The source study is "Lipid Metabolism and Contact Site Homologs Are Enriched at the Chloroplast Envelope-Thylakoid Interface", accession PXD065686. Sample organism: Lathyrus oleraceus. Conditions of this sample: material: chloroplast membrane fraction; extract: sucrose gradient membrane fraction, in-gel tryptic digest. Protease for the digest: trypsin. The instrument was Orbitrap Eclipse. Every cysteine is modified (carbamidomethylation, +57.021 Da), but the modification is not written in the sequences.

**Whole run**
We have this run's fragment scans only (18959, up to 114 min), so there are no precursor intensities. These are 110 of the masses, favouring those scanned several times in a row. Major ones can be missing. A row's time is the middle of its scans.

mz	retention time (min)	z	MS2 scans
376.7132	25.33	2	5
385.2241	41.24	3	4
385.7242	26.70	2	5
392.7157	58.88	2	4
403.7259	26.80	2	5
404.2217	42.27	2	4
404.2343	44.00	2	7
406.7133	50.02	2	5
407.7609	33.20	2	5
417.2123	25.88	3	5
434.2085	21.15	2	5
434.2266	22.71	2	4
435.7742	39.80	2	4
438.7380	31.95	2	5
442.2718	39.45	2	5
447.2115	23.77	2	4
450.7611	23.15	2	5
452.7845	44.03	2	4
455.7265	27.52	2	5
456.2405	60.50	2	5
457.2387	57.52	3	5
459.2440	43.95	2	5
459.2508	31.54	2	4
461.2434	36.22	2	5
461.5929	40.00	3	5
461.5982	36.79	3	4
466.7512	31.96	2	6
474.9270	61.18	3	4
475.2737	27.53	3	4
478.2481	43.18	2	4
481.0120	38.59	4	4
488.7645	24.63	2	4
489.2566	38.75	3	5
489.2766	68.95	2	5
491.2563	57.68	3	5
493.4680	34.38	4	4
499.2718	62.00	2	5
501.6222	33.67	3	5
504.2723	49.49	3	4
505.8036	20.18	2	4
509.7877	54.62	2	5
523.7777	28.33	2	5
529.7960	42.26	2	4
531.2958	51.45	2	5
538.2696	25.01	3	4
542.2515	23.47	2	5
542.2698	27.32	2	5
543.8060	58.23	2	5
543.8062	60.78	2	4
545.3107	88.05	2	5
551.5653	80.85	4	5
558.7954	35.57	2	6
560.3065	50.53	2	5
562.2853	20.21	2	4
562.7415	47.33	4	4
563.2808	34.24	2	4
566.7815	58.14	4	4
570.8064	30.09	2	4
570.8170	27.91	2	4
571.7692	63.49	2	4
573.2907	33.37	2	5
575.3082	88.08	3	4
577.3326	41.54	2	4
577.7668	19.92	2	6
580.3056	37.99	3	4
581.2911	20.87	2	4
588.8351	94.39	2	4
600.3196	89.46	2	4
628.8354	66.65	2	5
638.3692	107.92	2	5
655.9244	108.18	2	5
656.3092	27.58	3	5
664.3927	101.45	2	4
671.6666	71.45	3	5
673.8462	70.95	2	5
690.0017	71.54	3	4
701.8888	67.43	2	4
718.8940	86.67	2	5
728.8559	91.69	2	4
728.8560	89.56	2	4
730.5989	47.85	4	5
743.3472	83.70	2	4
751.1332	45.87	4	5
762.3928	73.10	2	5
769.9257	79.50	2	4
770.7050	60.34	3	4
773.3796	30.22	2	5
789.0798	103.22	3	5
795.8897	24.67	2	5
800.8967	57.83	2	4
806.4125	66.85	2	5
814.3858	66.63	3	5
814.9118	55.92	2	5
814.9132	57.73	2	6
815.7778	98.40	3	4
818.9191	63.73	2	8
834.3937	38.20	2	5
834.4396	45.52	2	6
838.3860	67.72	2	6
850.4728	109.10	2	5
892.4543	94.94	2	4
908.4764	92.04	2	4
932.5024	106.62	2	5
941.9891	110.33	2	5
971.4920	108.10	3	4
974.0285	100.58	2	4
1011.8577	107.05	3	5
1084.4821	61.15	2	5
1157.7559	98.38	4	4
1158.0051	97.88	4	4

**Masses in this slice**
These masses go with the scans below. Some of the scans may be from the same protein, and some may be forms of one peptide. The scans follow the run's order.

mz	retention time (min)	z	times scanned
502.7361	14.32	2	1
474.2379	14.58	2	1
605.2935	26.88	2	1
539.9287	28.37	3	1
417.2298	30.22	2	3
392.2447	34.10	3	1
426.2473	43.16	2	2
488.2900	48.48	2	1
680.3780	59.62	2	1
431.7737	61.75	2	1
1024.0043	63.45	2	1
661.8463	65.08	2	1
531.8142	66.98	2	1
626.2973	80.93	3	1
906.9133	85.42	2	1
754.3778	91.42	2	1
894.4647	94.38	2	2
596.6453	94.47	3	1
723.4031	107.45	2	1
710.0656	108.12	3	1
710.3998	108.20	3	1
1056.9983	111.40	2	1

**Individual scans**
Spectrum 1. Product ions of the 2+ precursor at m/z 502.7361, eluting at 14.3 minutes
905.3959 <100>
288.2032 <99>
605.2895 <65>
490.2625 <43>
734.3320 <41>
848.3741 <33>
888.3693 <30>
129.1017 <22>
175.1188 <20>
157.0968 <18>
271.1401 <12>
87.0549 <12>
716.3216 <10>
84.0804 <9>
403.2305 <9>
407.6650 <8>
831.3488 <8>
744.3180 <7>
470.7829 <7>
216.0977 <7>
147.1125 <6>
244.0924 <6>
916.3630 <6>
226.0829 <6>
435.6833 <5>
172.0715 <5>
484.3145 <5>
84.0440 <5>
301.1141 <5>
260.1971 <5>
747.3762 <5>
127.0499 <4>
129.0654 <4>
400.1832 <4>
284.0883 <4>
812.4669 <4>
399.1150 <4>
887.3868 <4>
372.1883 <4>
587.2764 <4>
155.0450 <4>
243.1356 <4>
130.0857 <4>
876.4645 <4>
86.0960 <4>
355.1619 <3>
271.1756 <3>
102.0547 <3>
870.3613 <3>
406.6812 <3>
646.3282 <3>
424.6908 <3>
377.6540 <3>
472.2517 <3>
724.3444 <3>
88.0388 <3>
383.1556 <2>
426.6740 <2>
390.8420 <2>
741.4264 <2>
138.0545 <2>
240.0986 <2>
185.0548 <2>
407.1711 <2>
Marked peaks:
175.1188	y1
288.2032	y2
403.2305	y3
490.2625	y4
605.2895	y5
734.3320	y6
848.3741	y7
424.6908	y7++
905.3959	y8
157.0968	b2
271.1401	b3
400.1832	b4
271.1756	y2-NH3
472.2517	y4-H2O
587.2764	y5-H2O
716.3216	y6-H2O
831.3488	y7-NH3
887.3868	y8-H2O
888.3693	y8-NH3
383.1556	b4-NH3
129.1017	a2
372.1883	a4
172.0715	int(GN)
216.0977	int(NE-CO)
226.0829	int(NE-H2O)
244.0924	int(NE)
301.1141	int(GNE)
84.0440	Imm-E-H2O
86.0960	Imm-L/I
87.0549	Imm-N
88.0388	Imm-D
102.0547	Imm-E
Rank 1: VGNEDSDLR
Confidence: 99%

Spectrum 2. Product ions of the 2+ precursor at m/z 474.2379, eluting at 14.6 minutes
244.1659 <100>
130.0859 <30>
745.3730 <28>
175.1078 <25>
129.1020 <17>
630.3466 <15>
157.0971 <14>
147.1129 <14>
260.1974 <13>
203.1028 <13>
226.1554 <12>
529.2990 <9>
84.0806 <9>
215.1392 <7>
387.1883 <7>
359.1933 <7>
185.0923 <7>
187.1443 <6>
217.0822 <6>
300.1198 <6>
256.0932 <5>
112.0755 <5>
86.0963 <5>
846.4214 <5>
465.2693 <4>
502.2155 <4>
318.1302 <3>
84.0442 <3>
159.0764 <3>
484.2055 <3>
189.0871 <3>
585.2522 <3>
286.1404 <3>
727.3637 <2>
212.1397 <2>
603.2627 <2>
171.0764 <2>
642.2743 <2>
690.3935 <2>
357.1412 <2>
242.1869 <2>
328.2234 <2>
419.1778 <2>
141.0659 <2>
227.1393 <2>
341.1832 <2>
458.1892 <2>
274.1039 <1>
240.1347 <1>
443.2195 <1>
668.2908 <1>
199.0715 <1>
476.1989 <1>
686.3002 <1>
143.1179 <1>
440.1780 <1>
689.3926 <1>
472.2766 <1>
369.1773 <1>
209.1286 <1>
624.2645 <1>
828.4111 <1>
Marked peaks:
147.1129	y1
244.1659	y2
359.1933	y3
472.2766	y4
529.2990	y5
630.3466	y6
745.3730	y7
846.4214	y8
203.1028	b2
318.1302	b3
419.1778	b4
476.1989	b5
129.1020	y1-H2O
130.0859	y1-NH3
226.1554	y2-H2O
227.1393	y2-NH3
341.1832	y3-H2O
727.3637	y7-H2O
828.4111	y8-H2O
185.0923	b2-H2O
300.1198	b3-H2O
458.1892	b5-H2O
686.3002	b7-H2O
175.1078	a2
141.0659	int(TG-H2O)
159.0764	int(TG)
189.0871	int(TD-CO)
199.0715	int(TD-H2O)
217.0822	int(TD)
256.0932	int(DTG-H2O)
274.1039	int(DTG)
286.1404	int(GID)
387.1883	int(DTGI)
84.0806	Imm-K-NH3
86.0963	Imm-L/I
Rank 1: TTDTGIDPK
Confidence: 99%

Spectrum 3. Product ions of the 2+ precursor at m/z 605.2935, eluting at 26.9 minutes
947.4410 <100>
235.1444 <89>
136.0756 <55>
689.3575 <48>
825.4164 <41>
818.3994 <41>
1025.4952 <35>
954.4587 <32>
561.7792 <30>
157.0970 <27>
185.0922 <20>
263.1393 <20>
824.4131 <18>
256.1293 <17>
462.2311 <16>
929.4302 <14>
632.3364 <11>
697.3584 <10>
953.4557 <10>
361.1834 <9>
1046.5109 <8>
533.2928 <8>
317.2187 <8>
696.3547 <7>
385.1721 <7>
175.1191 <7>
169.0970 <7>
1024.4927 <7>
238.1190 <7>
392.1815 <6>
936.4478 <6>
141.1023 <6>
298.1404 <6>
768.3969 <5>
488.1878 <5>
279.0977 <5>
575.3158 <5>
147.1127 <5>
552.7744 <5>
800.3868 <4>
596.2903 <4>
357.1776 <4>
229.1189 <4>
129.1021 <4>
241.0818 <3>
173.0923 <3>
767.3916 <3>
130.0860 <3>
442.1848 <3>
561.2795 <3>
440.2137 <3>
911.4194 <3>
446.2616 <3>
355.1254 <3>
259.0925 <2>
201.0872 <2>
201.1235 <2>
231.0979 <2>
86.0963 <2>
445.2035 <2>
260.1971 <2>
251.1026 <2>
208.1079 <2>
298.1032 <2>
Marked peaks:
175.1191	y1
361.1834	y3
462.2311	y4
575.3158	y5
632.3364	y6
689.3575	y7
818.3994	y8
947.4410	y9
1046.5109	y10
263.1393	b2
392.1815	b3
445.2035	y4-NH3
800.3868	y8-H2O
929.4302	y9-H2O
235.1444	a2
596.2903	prec-H2O++
201.1235	int(VE-CO)
229.1189	int(VE)
231.0979	int(EE-CO)
241.0818	int(EE-H2O)
259.0925	int(EE)
357.1776	int(EGGL)
86.0963	Imm-L/I
136.0756	Imm-Y
Rank 1: YVEEGGLTGER
Confidence: 99%
Probably mixed in: SPAEGAYSEGLK, charge 2, m/z 604.79; its peaks: y1 147.1127, b2 185.0922, b3 256.1293, y2 260.1971, y3 317.2187, b4 385.1721, y4 446.2616, y5 533.2928, y6 696.3547, y7 767.3916, y8 824.4131, y9 953.4557, y10 1024.4927

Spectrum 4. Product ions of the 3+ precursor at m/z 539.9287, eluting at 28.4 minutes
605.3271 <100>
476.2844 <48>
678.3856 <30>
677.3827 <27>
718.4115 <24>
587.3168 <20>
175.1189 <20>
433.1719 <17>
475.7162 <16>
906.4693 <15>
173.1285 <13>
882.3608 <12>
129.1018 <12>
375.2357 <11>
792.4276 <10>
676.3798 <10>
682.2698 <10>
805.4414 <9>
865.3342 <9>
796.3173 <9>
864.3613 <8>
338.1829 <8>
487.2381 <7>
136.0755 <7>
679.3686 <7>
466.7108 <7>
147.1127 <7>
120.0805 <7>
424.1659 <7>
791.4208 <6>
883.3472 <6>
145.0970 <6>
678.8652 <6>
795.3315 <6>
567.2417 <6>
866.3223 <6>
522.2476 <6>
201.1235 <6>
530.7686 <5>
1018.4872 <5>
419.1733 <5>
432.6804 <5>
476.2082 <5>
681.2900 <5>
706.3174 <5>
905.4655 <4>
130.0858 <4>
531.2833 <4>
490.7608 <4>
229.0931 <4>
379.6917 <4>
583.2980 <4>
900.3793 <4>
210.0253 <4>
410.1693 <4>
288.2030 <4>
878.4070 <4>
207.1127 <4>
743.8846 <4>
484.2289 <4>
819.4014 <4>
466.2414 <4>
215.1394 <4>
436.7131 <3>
Marked peaks:
175.1189	y1
288.2030	y2
375.2357	y3
476.2844	y4
605.3271	y5
718.4115	y6
805.4414	y7
900.3793	b8
587.3168	y5-H2O
567.2417	b5-NH3
681.2900	b6-H2O
682.2698	b6-NH3
795.3315	b7-H2O
796.3173	b7-NH3
882.3608	b8-H2O
883.3472	b8-NH3
173.1285	int(SL-CO)
201.1235	int(SL)
Rank 1: QPKDDDNSLETSLR
Confidence: 99%

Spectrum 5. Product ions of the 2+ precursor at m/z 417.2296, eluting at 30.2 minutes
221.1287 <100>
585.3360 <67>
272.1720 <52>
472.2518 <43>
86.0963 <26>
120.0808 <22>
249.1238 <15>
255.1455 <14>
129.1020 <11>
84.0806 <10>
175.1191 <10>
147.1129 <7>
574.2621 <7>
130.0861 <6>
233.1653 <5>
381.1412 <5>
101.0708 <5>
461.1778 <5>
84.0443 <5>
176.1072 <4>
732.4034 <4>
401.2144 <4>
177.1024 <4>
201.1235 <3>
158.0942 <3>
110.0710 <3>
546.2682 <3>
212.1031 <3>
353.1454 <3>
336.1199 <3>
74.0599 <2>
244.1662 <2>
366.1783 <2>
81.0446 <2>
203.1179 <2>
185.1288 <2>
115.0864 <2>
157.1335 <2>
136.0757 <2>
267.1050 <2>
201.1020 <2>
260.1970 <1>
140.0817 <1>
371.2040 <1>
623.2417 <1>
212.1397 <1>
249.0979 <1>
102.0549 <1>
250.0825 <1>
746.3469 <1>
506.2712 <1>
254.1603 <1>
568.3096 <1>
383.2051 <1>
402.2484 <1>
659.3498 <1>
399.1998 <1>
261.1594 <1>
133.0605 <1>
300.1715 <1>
Marked peaks:
175.1191	y1
272.1720	y2
401.2144	y3
472.2518	y4
585.3360	y5
732.4034	y6
249.1238	b2
158.0942	y1-NH3
254.1603	y2-H2O
255.1455	y2-NH3
383.2051	y3-H2O
568.3096	y5-NH3
74.0599	a1
221.1287	a2
157.1335	int(IA-CO)
185.1288	int(IA)
233.1653	int(FI-CO)
261.1594	int(FI)
84.0443	Imm-E-H2O
86.0963	Imm-L/I
102.0549	Imm-E
120.0808	Imm-F
Rank 1: TFIAEPR
Confidence: 99%

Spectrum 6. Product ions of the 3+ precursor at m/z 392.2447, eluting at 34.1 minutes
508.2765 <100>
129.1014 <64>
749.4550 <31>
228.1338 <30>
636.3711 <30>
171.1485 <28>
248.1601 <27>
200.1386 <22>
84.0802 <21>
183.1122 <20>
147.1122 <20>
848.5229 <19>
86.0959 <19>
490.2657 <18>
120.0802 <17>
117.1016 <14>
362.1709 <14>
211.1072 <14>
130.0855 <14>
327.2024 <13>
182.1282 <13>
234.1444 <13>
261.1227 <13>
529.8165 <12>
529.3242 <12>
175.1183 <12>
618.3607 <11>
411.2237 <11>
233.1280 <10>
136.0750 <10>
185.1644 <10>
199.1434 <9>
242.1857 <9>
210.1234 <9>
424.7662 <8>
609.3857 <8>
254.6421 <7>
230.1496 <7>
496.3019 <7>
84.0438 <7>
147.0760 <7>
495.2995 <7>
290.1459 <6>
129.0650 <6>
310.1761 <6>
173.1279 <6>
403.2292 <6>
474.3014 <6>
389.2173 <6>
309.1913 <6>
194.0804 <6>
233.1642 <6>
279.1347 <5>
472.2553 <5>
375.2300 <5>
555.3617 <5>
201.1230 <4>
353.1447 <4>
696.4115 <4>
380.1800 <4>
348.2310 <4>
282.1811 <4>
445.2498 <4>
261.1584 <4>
Marked peaks:
147.1122	y1
248.1601	y2
411.2237	y3
508.2765	y4
254.6421	y4++
636.3711	y5
749.4550	y6
375.2300	y6++
848.5229	y7
424.7662	y7++
474.3014	y8++
228.1338	b2
327.2024	b3
129.1014	y1-H2O
130.0855	y1-NH3
230.1496	y2-H2O
490.2657	y4-H2O
618.3607	y5-H2O
529.3242	y9-H2O++
529.8165	y9-NH3++
210.1234	b2-H2O
211.1072	b2-NH3
309.1913	b3-H2O
310.1761	b3-NH3
200.1386	a2
171.1485	int(VV-CO)
199.1434	int(VV)
233.1280	int(PY-CO)
242.1857	int(LK)
261.1227	int(PY)
362.1709	int(PYT)
389.2173	int(KPY)
84.0438	Imm-Q-NH3
84.0802	Imm-K-NH3
86.0959	Imm-L/I
136.0750	Imm-Y
Rank 1: VQVVLKPYTK
Confidence: 99%

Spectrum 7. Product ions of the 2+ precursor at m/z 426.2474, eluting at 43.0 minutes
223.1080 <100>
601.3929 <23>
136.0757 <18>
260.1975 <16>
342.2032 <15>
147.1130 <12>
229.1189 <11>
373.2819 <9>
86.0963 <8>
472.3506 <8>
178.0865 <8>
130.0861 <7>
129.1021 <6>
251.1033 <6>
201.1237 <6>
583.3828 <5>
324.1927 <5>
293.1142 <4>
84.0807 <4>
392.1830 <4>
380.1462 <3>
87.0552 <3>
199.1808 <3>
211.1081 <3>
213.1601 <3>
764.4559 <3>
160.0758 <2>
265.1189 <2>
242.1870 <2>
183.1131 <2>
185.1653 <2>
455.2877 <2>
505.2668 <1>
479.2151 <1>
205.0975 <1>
Marked peaks:
147.1130	y1
260.1975	y2
373.2819	y3
472.3506	y4
601.3929	y5
764.4559	y6
251.1033	b2
380.1462	b3
479.2151	b4
129.1021	y1-H2O
130.0861	y1-NH3
242.1870	y2-H2O
583.3828	y5-H2O
223.1080	a2
185.1653	int(VL-CO)
201.1237	int(EV-CO)
211.1081	int(EV-H2O)
213.1601	int(VL)
229.1189	int(EV)
265.1189	int(YE-CO)
293.1142	int(YE)
324.1927	int(EVL-H2O)
342.2032	int(EVL)
392.1830	int(YEV)
455.2877	int(EVLI)
505.2668	int(YEVL)
84.0807	Imm-K-NH3
86.0963	Imm-L/I
136.0757	Imm-Y
Rank 1: SYEVLIK
Confidence: 99%

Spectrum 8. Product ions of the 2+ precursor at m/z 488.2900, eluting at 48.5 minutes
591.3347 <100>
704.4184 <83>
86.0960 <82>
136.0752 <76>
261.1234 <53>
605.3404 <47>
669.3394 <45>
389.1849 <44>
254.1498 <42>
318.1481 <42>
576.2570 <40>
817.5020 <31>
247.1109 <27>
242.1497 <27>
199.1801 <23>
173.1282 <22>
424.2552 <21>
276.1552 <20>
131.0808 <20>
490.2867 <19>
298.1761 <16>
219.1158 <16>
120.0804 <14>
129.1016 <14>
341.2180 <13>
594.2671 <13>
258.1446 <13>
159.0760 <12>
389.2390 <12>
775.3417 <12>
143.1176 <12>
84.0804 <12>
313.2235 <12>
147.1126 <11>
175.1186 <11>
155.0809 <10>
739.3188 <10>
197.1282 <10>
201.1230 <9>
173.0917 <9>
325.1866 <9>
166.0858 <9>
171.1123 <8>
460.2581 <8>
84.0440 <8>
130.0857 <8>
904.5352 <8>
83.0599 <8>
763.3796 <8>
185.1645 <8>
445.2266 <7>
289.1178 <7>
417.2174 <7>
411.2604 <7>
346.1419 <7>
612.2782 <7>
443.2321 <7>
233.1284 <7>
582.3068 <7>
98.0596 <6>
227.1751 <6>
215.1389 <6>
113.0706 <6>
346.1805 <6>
Marked peaks:
147.1126	y1
276.1552	y2
389.2390	y3
490.2867	y4
591.3347	y5
704.4184	y6
817.5020	y7
904.5352	y8
159.0760	b2
129.1016	y1-H2O
130.0857	y1-NH3
258.1446	y2-H2O
254.1498	b3-H2O
131.0808	a2
445.2266	int(TTIE)
84.0440	Imm-E-H2O
84.0804	Imm-K-NH3
86.0960	Imm-L/I
Rank 1: ASLITTIEK
Confidence: 99%

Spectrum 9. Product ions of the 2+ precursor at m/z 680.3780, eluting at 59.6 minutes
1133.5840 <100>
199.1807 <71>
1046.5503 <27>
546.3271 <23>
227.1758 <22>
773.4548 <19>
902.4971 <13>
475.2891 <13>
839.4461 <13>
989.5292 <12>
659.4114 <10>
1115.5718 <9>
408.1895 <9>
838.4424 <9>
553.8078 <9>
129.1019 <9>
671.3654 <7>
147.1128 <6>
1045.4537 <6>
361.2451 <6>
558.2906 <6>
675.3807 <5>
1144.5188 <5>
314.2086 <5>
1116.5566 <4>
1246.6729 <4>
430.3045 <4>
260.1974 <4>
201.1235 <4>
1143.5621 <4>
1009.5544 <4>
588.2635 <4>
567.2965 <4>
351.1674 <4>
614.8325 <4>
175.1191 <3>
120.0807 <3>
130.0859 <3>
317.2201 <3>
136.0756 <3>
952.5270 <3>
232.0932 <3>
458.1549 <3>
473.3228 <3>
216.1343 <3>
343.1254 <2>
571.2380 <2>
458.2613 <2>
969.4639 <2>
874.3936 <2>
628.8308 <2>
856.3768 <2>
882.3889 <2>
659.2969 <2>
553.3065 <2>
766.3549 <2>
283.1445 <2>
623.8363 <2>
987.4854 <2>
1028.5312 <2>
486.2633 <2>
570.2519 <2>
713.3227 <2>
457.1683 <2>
Marked peaks:
147.1128	y1
260.1974	y2
361.2451	y3
475.2891	y4
546.3271	y5
659.4114	y6
773.4548	y7
902.4971	y8
989.5292	y9
1046.5503	y10
1133.5840	y11
567.2965	y11++
1246.6729	y12
623.8363	y12++
227.1758	b2
314.2086	b3
458.2613	b5
129.1019	y1-H2O
130.0859	y1-NH3
486.2633	y9-H2O++
1028.5312	y10-H2O
1115.5718	y11-H2O
1116.5566	y11-NH3
558.2906	y11-H2O++
614.8325	y12-H2O++
199.1807	a2
201.1235	int(LS)
232.0932	int(SGS)
Rank 1: LLSGSENLANTLK
Confidence: 99%

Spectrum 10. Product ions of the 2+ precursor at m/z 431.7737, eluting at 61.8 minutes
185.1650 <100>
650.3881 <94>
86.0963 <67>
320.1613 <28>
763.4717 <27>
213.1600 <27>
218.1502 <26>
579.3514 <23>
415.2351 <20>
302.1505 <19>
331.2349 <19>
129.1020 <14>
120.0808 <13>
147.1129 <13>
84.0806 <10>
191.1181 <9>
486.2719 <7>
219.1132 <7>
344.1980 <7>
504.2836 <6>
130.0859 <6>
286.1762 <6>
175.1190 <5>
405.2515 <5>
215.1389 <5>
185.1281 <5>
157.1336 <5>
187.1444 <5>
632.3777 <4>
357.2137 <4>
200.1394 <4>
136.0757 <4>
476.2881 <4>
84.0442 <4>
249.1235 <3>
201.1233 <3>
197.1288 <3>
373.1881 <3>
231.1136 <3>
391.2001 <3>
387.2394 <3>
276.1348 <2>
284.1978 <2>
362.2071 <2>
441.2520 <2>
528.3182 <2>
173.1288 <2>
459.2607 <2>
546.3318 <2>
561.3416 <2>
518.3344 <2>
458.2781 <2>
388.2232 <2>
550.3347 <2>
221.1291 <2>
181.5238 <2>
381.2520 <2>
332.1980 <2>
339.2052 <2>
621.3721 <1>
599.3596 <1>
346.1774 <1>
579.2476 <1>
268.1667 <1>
Marked peaks:
147.1129	y1
218.1502	y2
331.2349	y3
579.3514	y5
650.3881	y6
763.4717	y7
213.1600	b2
284.1978	b3
129.1020	y1-H2O
130.0859	y1-NH3
200.1394	y2-H2O
201.1233	y2-NH3
561.3416	y5-H2O
632.3777	y6-H2O
185.1650	a2
157.1336	int(LA-CO)
185.1281	int(LA)
187.1444	int(TL-CO)
191.1181	int(AF-CO)
197.1288	int(TL-H2O)
215.1389	int(TL)
219.1132	int(AF)
221.1291	int(FT-CO)
231.1136	int(FT-H2O)
249.1235	int(FT)
268.1667	int(TLA-H2O)
286.1762	int(TLA)
302.1505	int(AFT-H2O)
320.1613	int(AFT)
332.1980	int(LAF)
344.1980	int(FTL-H2O)
362.2071	int(FTL)
84.0806	Imm-K-NH3
86.0963	Imm-L/I
120.0808	Imm-F
Rank 1: VLAFTLAK
Confidence: 99%

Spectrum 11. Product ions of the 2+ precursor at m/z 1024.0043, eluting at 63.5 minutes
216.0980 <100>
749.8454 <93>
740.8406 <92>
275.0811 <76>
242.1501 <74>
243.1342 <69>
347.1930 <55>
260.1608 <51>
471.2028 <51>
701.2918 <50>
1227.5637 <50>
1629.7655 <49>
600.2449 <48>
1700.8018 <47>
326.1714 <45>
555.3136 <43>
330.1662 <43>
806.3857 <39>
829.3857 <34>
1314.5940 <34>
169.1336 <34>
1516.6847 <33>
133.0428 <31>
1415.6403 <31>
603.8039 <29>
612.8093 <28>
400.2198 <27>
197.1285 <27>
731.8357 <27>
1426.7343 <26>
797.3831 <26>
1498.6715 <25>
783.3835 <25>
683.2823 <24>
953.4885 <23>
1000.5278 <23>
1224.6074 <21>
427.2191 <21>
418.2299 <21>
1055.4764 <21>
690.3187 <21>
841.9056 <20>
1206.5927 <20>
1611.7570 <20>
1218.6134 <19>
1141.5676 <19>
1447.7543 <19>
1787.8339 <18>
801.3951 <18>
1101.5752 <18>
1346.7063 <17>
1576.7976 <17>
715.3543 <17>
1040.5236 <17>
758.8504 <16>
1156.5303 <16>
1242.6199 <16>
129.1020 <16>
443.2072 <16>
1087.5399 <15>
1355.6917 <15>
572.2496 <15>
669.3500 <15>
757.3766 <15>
Marked peaks:
260.1608	y2
347.1930	y3
418.2299	y4
1218.6134	y12
1346.7063	y13
1447.7543	y14
1576.7976	y15
275.0811	b3
471.2028	b5
600.2449	b6
701.2918	b7
829.3857	b8
1055.4764	b10
1156.5303	b11
1227.5637	b12
1314.5940	b13
1415.6403	b14
1516.6847	b15
758.8504	b15++
1629.7655	b16
1700.8018	b17
1787.8339	b18
242.1501	y2-H2O
243.1342	y2-NH3
330.1662	y3-NH3
400.2198	y4-H2O
683.2823	b7-H2O
1498.6715	b15-H2O
749.8454	b15-H2O++
1611.7570	b16-H2O
806.3857	b16-H2O++
841.9056	b17-H2O++
443.2072	a5
572.2496	a6
801.3951	a8
169.1336	int(PV-CO)
197.1285	int(PV)
216.0980	int(SQ)
326.1714	int(PVE)
427.2191	int(PVET)
555.3136	int(PVETK)
133.0428	Imm-C(cam)
Rank 1: GGCPVETKPETASTTLASQL
Confidence: 99%

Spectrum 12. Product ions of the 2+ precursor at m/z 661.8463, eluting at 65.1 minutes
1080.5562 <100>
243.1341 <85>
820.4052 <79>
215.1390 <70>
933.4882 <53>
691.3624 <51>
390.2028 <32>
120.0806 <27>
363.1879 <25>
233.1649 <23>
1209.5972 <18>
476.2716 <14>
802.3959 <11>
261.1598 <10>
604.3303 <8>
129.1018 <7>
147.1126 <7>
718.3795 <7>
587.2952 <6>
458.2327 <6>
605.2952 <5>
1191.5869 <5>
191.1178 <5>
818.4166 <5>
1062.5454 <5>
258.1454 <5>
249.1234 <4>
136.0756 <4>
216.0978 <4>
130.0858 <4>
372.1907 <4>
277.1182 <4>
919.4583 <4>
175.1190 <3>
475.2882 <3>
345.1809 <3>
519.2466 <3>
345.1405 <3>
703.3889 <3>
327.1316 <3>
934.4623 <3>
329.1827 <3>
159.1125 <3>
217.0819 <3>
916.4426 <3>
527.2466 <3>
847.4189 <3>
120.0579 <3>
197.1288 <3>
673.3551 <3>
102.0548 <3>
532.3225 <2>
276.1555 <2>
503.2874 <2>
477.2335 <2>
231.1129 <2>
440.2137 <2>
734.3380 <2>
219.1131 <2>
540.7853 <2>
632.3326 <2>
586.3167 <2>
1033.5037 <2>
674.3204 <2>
Marked peaks:
147.1126	y1
276.1555	y2
363.1879	y3
476.2716	y4
604.3303	y5
691.3624	y6
820.4052	y7
933.4882	y8
1080.5562	y9
540.7853	y9++
1209.5972	y10
243.1341	b2
390.2028	b3
503.2874	b4
632.3326	b5
847.4189	b7
129.1018	y1-H2O
130.0858	y1-NH3
258.1454	y2-H2O
345.1809	y3-H2O
586.3167	y5-H2O
673.3551	y6-H2O
802.3959	y7-H2O
1062.5454	y9-H2O
1191.5869	y10-H2O
372.1907	b3-H2O
215.1390	a2
475.2882	a4
216.0978	int(SQ)
217.0819	int(ES)
233.1649	int(FL-CO)
249.1234	int(EF-CO)
261.1598	int(FL)
277.1182	int(EF)
327.1316	int(ESQ-H2O)
329.1827	int(SQI)
345.1405	int(ESQ)
477.2335	int(FLES)
519.2466	int(EFLE)
102.0548	Imm-E
120.0806	Imm-F
Rank 1: IEFLESQISEK
Confidence: 99%

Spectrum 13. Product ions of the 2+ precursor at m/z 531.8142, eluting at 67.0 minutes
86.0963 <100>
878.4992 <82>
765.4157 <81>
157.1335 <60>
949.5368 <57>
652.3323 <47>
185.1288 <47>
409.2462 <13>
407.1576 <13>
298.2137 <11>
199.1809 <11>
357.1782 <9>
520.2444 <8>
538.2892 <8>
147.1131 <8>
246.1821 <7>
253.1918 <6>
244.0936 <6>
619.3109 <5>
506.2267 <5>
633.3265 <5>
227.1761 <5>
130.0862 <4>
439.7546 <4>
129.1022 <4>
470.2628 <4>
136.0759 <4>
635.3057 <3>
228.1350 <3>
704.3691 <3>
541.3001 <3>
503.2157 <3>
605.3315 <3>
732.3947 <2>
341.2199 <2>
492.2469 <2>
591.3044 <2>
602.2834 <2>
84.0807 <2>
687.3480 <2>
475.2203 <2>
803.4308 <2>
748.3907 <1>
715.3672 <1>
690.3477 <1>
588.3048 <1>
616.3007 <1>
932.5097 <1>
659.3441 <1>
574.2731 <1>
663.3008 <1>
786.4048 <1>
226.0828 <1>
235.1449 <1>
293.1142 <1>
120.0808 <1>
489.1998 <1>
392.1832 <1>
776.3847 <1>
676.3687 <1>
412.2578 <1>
Marked peaks:
147.1131	y1
246.1821	y2
409.2462	y3
538.2892	y4
652.3323	y5
765.4157	y6
878.4992	y7
439.7546	y7++
949.5368	y8
185.1288	b2
298.2137	b3
129.1022	y1-H2O
130.0862	y1-NH3
635.3057	y5-NH3
748.3907	y6-NH3
932.5097	y8-NH3
157.1335	a2
199.1809	int(IL-CO)
226.0828	int(NE-H2O)
227.1761	int(IL)
228.1350	int(LN)
244.0936	int(NE)
293.1142	int(EY)
341.2199	int(ILN)
357.1782	int(LNE)
392.1832	int(EYV)
407.1576	int(NEY)
412.2578	int(AILN)
470.2628	int(ILNE)
506.2267	int(NEYV)
520.2444	int(LNEY)
84.0807	Imm-K-NH3
86.0963	Imm-L/I
136.0759	Imm-Y
Rank 1: IAILNEYVK
Confidence: 99%

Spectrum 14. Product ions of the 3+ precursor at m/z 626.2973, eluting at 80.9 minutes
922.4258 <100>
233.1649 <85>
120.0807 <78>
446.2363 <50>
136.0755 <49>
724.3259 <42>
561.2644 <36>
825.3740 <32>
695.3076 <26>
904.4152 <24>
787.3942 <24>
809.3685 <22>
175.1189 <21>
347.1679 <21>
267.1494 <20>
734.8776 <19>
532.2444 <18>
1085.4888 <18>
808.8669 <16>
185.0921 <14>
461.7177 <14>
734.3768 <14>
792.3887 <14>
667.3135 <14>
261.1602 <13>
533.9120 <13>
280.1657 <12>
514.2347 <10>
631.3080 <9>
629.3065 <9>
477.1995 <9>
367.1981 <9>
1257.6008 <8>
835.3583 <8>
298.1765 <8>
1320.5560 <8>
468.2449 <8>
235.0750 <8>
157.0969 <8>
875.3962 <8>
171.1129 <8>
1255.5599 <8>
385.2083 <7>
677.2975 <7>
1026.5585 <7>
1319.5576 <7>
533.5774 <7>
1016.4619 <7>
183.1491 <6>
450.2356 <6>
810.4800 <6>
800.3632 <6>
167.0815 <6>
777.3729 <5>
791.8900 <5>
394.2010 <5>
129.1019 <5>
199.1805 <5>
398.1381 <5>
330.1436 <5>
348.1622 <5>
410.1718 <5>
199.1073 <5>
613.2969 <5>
Marked peaks:
175.1189	y1
347.1679	y3
446.2363	y4
561.2644	y5
724.3259	y6
825.3740	y7
922.4258	y8
461.7177	y8++
1085.4888	y9
1319.5576	y11
808.8669	y14++
261.1602	b2
792.3887	b7
330.1436	y3-NH3
904.4152	y8-H2O
1255.5599	y11-CH4SO
233.1649	a2
129.1019	int(VG-CO)
157.0969	int(VG)
167.0815	int(PS-H2O)
171.1129	int(PT-CO)
185.0921	int(PS)
199.1073	int(PT)
235.0750	int(SM[+15.9949])
280.1657	int(IPS-H2O)
298.1765	int(IPS)
385.2083	int(PSLS)
398.1381	int(SM[+15.9949]Y)
477.1995	int(PTYD)
532.2444	int(PSLSM[+15.9949])
695.3076	int(PSLSM[+15.9949]Y)
120.0807	Imm-F
136.0755	Imm-Y
809.3685	y14++ isotope
1320.5560	y11 isotope
Rank 1: FIPSLSM[+15.9949]YPTYDVGDR
Confidence: 99%

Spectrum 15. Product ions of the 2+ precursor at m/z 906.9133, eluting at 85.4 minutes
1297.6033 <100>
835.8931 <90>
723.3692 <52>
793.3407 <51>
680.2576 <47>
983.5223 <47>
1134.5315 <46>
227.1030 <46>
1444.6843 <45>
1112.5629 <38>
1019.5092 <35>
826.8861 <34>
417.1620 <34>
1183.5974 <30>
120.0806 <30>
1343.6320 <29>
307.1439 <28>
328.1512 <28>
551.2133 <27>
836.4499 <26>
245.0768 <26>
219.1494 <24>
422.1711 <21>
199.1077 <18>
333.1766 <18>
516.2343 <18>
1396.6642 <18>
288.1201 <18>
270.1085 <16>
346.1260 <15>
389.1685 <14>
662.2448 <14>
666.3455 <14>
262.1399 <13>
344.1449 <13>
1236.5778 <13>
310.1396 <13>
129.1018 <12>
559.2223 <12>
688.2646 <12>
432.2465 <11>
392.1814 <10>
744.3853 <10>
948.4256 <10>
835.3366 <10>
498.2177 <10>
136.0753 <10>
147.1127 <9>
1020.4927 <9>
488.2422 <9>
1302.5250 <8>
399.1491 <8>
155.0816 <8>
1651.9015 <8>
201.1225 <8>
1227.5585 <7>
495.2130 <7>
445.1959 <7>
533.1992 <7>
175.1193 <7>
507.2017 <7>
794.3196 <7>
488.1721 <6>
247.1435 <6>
Marked peaks:
147.1127	y1
307.1439	y2
422.1711	y3
551.2133	y4
680.2576	y5
793.3407	y6
1019.5092	y8
1134.5315	y9
1297.6033	y10
1396.6642	y11
288.1201	b3
417.1620	b4
516.2343	b5
794.3196	b7
1020.4927	b9
129.1018	y1-H2O
533.1992	y4-H2O
662.2448	y5-H2O
445.1959	y7-NH3++
155.0816	b2-H2O
270.1085	b3-H2O
399.1491	b4-H2O
498.2177	b5-H2O
389.1685	a4
344.1449	int(DEV)
346.1260	int(TDE)
392.1814	int(EVY)
136.0753	Imm-Y
Rank 1: ATDEVYDLLIEEDCK
Confidence: 99%

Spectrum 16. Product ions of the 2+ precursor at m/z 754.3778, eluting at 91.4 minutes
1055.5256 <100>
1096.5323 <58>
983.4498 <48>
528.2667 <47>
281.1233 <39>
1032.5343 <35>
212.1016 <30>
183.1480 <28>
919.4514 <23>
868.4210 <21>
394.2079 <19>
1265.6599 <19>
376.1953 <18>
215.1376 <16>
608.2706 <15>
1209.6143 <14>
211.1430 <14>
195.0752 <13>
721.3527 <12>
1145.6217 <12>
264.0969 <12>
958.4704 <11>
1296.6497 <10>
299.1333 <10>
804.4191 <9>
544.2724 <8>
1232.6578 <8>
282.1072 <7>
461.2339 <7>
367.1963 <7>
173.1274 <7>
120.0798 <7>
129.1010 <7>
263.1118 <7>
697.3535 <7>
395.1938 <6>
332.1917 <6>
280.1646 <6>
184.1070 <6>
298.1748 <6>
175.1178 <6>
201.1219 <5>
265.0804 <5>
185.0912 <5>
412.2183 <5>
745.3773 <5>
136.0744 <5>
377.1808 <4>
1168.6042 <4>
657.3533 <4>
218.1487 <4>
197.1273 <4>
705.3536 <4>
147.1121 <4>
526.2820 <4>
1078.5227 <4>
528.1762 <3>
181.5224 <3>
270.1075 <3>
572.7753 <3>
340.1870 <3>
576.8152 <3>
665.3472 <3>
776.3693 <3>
Marked peaks:
147.1121	y1
218.1487	y2
332.1917	y3
461.2339	y4
608.2706	y5
721.3527	y6
868.4210	y7
983.4498	y8
1096.5323	y9
1209.6143	y10
1296.6497	y11
697.3535	y12++
212.1016	b2
299.1333	b3
412.2183	b4
129.1010	y1-H2O
201.1219	y2-NH3
544.2724	y5-CH4SO
657.3533	y6-CH4SO
804.4191	y7-CH4SO
919.4514	y8-CH4SO
1032.5343	y9-CH4SO
1078.5227	y9-H2O
1145.6217	y10-CH4SO
195.0752	b2-NH3
281.1233	b3-H2O
282.1072	b3-NH3
394.2079	b4-H2O
395.1938	b4-NH3
184.1070	a2
185.0912	int(PS)
280.1646	int(PSI-H2O)
298.1748	int(PSI)
526.2820	int(PSIID)
120.0798	Imm-F
Rank 1: NPSIIDFIM[+15.9949]ENAK
Confidence: 99%

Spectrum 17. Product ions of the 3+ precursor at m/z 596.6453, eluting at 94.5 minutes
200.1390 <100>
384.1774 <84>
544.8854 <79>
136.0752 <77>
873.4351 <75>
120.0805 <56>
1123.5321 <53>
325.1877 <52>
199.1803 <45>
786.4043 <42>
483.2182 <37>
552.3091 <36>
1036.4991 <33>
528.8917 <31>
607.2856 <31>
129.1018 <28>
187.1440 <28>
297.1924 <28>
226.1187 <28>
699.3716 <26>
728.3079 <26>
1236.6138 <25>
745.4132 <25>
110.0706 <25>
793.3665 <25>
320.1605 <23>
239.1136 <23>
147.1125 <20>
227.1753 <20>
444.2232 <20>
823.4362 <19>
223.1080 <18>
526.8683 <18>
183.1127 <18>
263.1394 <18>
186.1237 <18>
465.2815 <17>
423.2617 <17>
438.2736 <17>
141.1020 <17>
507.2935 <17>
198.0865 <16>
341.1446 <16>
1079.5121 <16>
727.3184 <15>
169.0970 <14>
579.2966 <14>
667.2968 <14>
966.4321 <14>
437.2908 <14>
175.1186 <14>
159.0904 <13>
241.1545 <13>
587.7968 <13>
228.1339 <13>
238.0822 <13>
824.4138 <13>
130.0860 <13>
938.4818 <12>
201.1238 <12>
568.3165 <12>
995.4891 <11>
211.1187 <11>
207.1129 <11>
Marked peaks:
147.1125	y1
423.2617	y3
699.3716	y5
786.4043	y6
873.4351	y7
1036.4991	y8
1123.5321	y9
228.1339	b2
325.1877	b3
552.3091	b6
129.1018	y1-H2O
130.0860	y1-NH3
200.1390	a2
297.1924	a3
226.1187	int(PAG)
438.2736	int(PAGVL)
120.0805	Imm-F
136.0752	Imm-Y
Rank 1: NLPAGVLSYSSFEYLK
Confidence: 99%

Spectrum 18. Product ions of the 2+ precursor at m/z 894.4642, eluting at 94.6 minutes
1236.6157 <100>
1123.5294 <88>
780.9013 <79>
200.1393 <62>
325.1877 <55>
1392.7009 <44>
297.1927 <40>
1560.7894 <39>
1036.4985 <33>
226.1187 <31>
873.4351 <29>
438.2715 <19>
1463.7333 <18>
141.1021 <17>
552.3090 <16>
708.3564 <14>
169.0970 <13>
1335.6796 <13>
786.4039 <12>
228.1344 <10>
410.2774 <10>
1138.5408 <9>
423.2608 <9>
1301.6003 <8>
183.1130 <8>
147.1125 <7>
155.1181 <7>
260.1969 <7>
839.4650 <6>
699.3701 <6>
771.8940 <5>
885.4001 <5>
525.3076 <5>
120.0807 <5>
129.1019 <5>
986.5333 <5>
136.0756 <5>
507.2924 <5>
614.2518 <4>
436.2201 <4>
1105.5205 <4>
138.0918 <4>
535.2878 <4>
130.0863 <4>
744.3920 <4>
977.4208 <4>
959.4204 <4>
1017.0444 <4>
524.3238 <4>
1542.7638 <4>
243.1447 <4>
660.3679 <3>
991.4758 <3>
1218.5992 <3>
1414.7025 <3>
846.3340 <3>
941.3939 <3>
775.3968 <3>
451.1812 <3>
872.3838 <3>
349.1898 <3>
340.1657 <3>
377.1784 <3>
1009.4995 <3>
The same neutral mass as scan 17, at another charge and at about the same time. The peaks in common include that scan's b6, y1, y3, y5, y6, y7, y8 and y9.
Marked peaks:
147.1125	y1
260.1969	y2
423.2608	y3
699.3701	y5
786.4039	y6
873.4351	y7
1036.4985	y8
1123.5294	y9
1335.6796	y11
1392.7009	y12
1463.7333	y13
1560.7894	y14
780.9013	y14++
228.1344	b2
325.1877	b3
552.3090	b6
1236.6157	b12
129.1019	y1-H2O
130.0863	y1-NH3
1105.5205	y9-H2O
771.8940	y14-H2O++
436.2201	b5-NH3
535.2878	b6-NH3
200.1393	a2
297.1927	a3
141.1021	int(PA-CO)
169.0970	int(PA)
226.1187	int(PAG)
438.2715	int(PAGVL)
451.1812	int(SSFE)
120.0807	Imm-F
136.0756	Imm-Y
Rank 1: NLPAGVLSYSSFEYLK
Confidence: 99%

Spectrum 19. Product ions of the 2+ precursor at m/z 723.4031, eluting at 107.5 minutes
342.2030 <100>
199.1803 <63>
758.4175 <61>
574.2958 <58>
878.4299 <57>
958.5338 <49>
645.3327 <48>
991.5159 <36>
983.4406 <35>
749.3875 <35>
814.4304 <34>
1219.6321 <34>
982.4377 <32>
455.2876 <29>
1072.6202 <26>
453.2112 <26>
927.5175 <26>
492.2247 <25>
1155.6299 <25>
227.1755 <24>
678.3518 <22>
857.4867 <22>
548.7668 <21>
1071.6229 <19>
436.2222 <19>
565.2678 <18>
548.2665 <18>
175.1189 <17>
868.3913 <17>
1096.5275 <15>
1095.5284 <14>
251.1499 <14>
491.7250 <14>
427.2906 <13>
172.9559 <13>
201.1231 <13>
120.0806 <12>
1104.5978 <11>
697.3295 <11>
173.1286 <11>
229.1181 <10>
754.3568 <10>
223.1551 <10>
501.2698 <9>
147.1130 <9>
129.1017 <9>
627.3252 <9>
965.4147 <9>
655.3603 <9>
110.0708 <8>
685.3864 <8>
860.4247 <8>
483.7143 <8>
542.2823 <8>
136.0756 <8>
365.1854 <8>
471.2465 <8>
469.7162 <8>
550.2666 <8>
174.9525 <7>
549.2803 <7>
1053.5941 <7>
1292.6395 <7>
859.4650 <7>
Marked peaks:
147.1130	y1
365.1854	y3
436.2222	y4
565.2678	y5
678.3518	y6
749.3875	y7
878.4299	y8
991.5159	y9
1104.5978	y10
1219.6321	y11
227.1755	b2
342.2030	b3
455.2876	b4
129.1017	y1-H2O
201.1231	y2-NH3
501.2698	y5-CH4SO
685.3864	y7-CH4SO
814.4304	y8-CH4SO
860.4247	y8-H2O
927.5175	y9-CH4SO
1155.6299	y11-CH4SO
199.1803	a2
427.2906	a4
471.2465	int(DLLE)
Rank 1: IIDLLEALEAM[+15.9949]AK
Confidence: 99%
Probably mixed in: HLSDPFGNNLLTVIAGNVER, charge 3, m/z 722.72; its peaks: y1 175.1189, b2 251.1499, b4 453.2112, b5 550.2666, y5 574.2958, y6 645.3327, b6 697.3295, b7 754.3568, y7 758.4175, y8 857.4867, b8 868.3913, y9 958.5338, b9 982.4377, y10 1071.6229, b10 1095.5284

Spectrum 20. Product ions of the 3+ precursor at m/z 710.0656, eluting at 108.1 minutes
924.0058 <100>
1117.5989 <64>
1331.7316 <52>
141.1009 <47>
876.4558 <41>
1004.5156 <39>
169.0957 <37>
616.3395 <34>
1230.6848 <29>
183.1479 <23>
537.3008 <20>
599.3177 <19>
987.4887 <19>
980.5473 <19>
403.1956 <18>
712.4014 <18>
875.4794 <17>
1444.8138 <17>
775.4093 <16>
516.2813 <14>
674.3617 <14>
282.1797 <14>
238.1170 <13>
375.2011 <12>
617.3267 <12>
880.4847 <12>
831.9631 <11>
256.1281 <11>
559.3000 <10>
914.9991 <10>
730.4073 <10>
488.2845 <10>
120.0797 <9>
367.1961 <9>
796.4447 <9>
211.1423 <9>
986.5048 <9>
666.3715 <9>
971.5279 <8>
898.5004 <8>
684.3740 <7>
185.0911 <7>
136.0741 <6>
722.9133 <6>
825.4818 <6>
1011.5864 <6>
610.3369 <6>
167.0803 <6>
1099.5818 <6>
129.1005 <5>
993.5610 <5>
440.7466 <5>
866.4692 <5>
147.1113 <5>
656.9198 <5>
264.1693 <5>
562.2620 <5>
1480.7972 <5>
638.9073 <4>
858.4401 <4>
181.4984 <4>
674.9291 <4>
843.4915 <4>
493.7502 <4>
Marked peaks:
147.1113	y1
367.1961	y3
674.3617	y6
775.4093	y7
876.4558	y8
1004.5156	y9
1117.5989	y10
559.3000	y10++
1230.6848	y11
1331.7316	y12
666.3715	y12++
1444.8138	y13
722.9133	y13++
831.9631	y15++
875.4794	y16++
924.0058	y17++
616.3395	y17+++
980.5473	y18++
169.0957	b2
282.1797	b3
537.3008	b6
684.3740	b7
898.5004	b9
1011.5864	b10
796.4447	b15++
129.1005	y1-H2O
858.4401	y8-H2O
986.5048	y9-H2O
987.4887	y9-NH3
1099.5818	y10-H2O
866.4692	y16-H2O++
914.9991	y17-H2O++
264.1693	b3-H2O
880.4847	b9-H2O
141.1009	a2
167.0803	int(PS-H2O)
183.1479	int(PL-CO)
185.0911	int(PS)
211.1423	int(PL)
238.1170	int(PSA-H2O)
256.1281	int(PSA)
403.1956	int(PSAF)
516.2813	int(PSAFL)
617.3267	int(PSAFLT)
120.0797	Imm-F
136.0741	Imm-Y
Rank 1: APLPSAFLTILQTTHGLGYK
Confidence: 99%

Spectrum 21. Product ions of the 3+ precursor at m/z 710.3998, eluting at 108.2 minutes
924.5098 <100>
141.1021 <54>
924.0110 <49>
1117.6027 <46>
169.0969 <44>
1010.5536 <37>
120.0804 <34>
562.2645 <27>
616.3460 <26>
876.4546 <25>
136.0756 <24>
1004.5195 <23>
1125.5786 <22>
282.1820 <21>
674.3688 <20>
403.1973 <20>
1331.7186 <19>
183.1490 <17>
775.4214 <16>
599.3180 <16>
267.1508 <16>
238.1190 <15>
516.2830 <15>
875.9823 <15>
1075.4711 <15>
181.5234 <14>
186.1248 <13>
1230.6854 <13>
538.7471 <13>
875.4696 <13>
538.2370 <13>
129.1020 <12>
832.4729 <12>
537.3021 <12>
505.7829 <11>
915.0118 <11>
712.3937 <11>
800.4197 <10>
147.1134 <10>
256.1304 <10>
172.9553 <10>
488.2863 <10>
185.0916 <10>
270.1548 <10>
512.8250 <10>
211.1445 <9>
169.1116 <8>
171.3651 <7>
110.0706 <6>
Marked peaks:
147.1134	y1
674.3688	y6
775.4214	y7
876.4546	y8
1004.5195	y9
1117.6027	y10
1230.6854	y11
1331.7186	y12
875.4696	y16++
924.0110	y17++
616.3460	y17+++
169.0969	b2
282.1820	b3
537.3021	b6
129.1020	y1-H2O
915.0118	y17-H2O++
141.1021	a2
183.1490	int(PL-CO)
185.0916	int(PS)
211.1445	int(PL)
238.1190	int(PSA-H2O)
256.1304	int(PSA)
403.1973	int(PSAF)
516.2830	int(PSAFL)
110.0706	Imm-H
120.0804	Imm-F
136.0756	Imm-Y
924.5098	y17++ isotope
Rank 1: APLPSAFLTILQTTHGLGYK isolated at M+1
Confidence: 99%

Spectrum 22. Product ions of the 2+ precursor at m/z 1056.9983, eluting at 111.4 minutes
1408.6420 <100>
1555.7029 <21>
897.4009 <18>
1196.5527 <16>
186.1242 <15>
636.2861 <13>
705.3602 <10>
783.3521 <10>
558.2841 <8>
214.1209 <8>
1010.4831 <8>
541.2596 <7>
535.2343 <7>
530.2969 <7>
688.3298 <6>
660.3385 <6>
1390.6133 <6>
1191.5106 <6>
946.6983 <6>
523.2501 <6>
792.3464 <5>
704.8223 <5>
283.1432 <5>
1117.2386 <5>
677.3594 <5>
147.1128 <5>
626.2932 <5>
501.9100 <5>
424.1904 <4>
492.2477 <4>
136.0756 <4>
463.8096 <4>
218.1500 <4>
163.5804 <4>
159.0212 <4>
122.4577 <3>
Marked peaks:
147.1128	y1
218.1500	y2
535.2343	y5
636.2861	y6
783.3521	y7
897.4009	y8
1010.4831	y9
1196.5527	y10
1408.6420	y12
704.8223	y12++
1555.7029	y13
214.1209	b2
558.2841	b6
705.3602	b7
1390.6133	y12-H2O
283.1432	b3-H2O
541.2596	b6-NH3
688.3298	b7-NH3
186.1242	a2
530.2969	a6
677.3594	a7
626.2932	int(PDWLN)
Rank 1: NVSSGLFPDWLNFTSDDAK
Confidence: 99%

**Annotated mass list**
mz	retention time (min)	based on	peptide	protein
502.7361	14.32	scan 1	VGNEDSDLR	Ycf3-interacting protein 1 (A0A9D4XDN6)
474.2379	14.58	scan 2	TTDTGIDPK	Ycf3-interacting protein 1 (A0A9D4XDN6)
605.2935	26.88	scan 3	YVEEGGLTGER	SAP domain-containing protein (A0A9D4WAX2)
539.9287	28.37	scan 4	QPKDDDNSLETSLR	SAP domain-containing protein (A0A9D4WAX2)
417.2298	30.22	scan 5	TFIAEPR	signal peptidase I (A0A9D4ZUE7)
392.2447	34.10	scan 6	VQVVLKPYTK	Uncharacterized protein (A0A9D4WKU0)
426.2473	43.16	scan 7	SYEVLIK	Protein MITOFERRINLIKE 1 (A0A9D5BIA6)
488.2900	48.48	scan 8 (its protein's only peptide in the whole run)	ASLITTIEK	Thioredoxin domain-containing protein (A0A9D4X1I9) (rests on one peptide)
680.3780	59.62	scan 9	LLSGSENLANTLK	Ureidoglycolate hydrolase (A0A9D5A541)
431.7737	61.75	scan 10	VLAFTLAK	Ureidoglycolate hydrolase (A0A9D5A541)
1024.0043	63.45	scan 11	GGCPVETKPETASTTLASQL	signal peptidase I (A0A9D4ZUE7)
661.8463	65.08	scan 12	IEFLESQISEK	Uncharacterized protein (A0A9D4WKU0)
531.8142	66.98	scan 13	IAILNEYVK	Protein MITOFERRINLIKE 1 (A0A9D5BIA6)
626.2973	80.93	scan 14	FIPSLSM[+15.9949]YPTYDVGDR	signal peptidase I (A0A9D4ZUE7)
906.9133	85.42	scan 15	ATDEVYDLLIEEDCK	SAP domain-containing protein (A0A9D4WAX2)
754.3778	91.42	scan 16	NPSIIDFIM[+15.9949]ENAK	ARC6 IMS domain-containing protein (A0A9D4W021)
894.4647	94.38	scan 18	NLPAGVLSYSSFEYLK	Protein MITOFERRINLIKE 1 (A0A9D5BIA6)
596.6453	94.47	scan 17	NLPAGVLSYSSFEYLK	Protein MITOFERRINLIKE 1 (A0A9D5BIA6)
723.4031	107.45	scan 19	IIDLLEALEAM[+15.9949]AK	SAP domain-containing protein (A0A9D4WAX2)
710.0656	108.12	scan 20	APLPSAFLTILQTTHGLGYK	SAP domain-containing protein (A0A9D4WAX2)
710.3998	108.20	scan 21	APLPSAFLTILQTTHGLGYK isolated at M+1	SAP domain-containing protein (A0A9D4WAX2)
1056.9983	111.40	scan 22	NVSSGLFPDWLNFTSDDAK	signal peptidase I (A0A9D4ZUE7)

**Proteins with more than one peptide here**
- Scans 1 and 2: 2 peptides of Ycf3-interacting protein 1 (KIW84_043333, A0A9D4XDN6). These scans cover residues 66-74 and 209-217 of its 277 residues.
- Scans 3, 4, 15, 19, 20 and 21: 5 peptides of SAP domain-containing protein (KIW84_063823, A0A9D4WAX2). These scans cover residues 44-57, 194-208, 367-379, 422-432 and 802-821 of its 885 residues.
- Scans 5, 11, 14 and 22: 4 peptides of signal peptidase I (KIW84_070406, A0A9D4ZUE7). These scans cover residues 105-123, 137-159 and 291-310 of its 310 residues.
- Scans 6 and 12: 2 peptides of Uncharacterized protein (KIW84_050848, A0A9D4WKU0). These scans cover residues 47-57 and 336-345 of its 438 residues.
- Scans 7, 13, 17 and 18: 3 peptides of Protein MITOFERRINLIKE 1 (KIW84_012746, A0A9D5BIA6). These scans cover residues 209-215, 236-251 and 356-364 of its 376 residues.
- Scans 9 and 10: 2 peptides of Ureidoglycolate hydrolase (KIW84_063668, A0A9D5A541). These scans cover residues 156-168 and 422-429 of its 433 residues.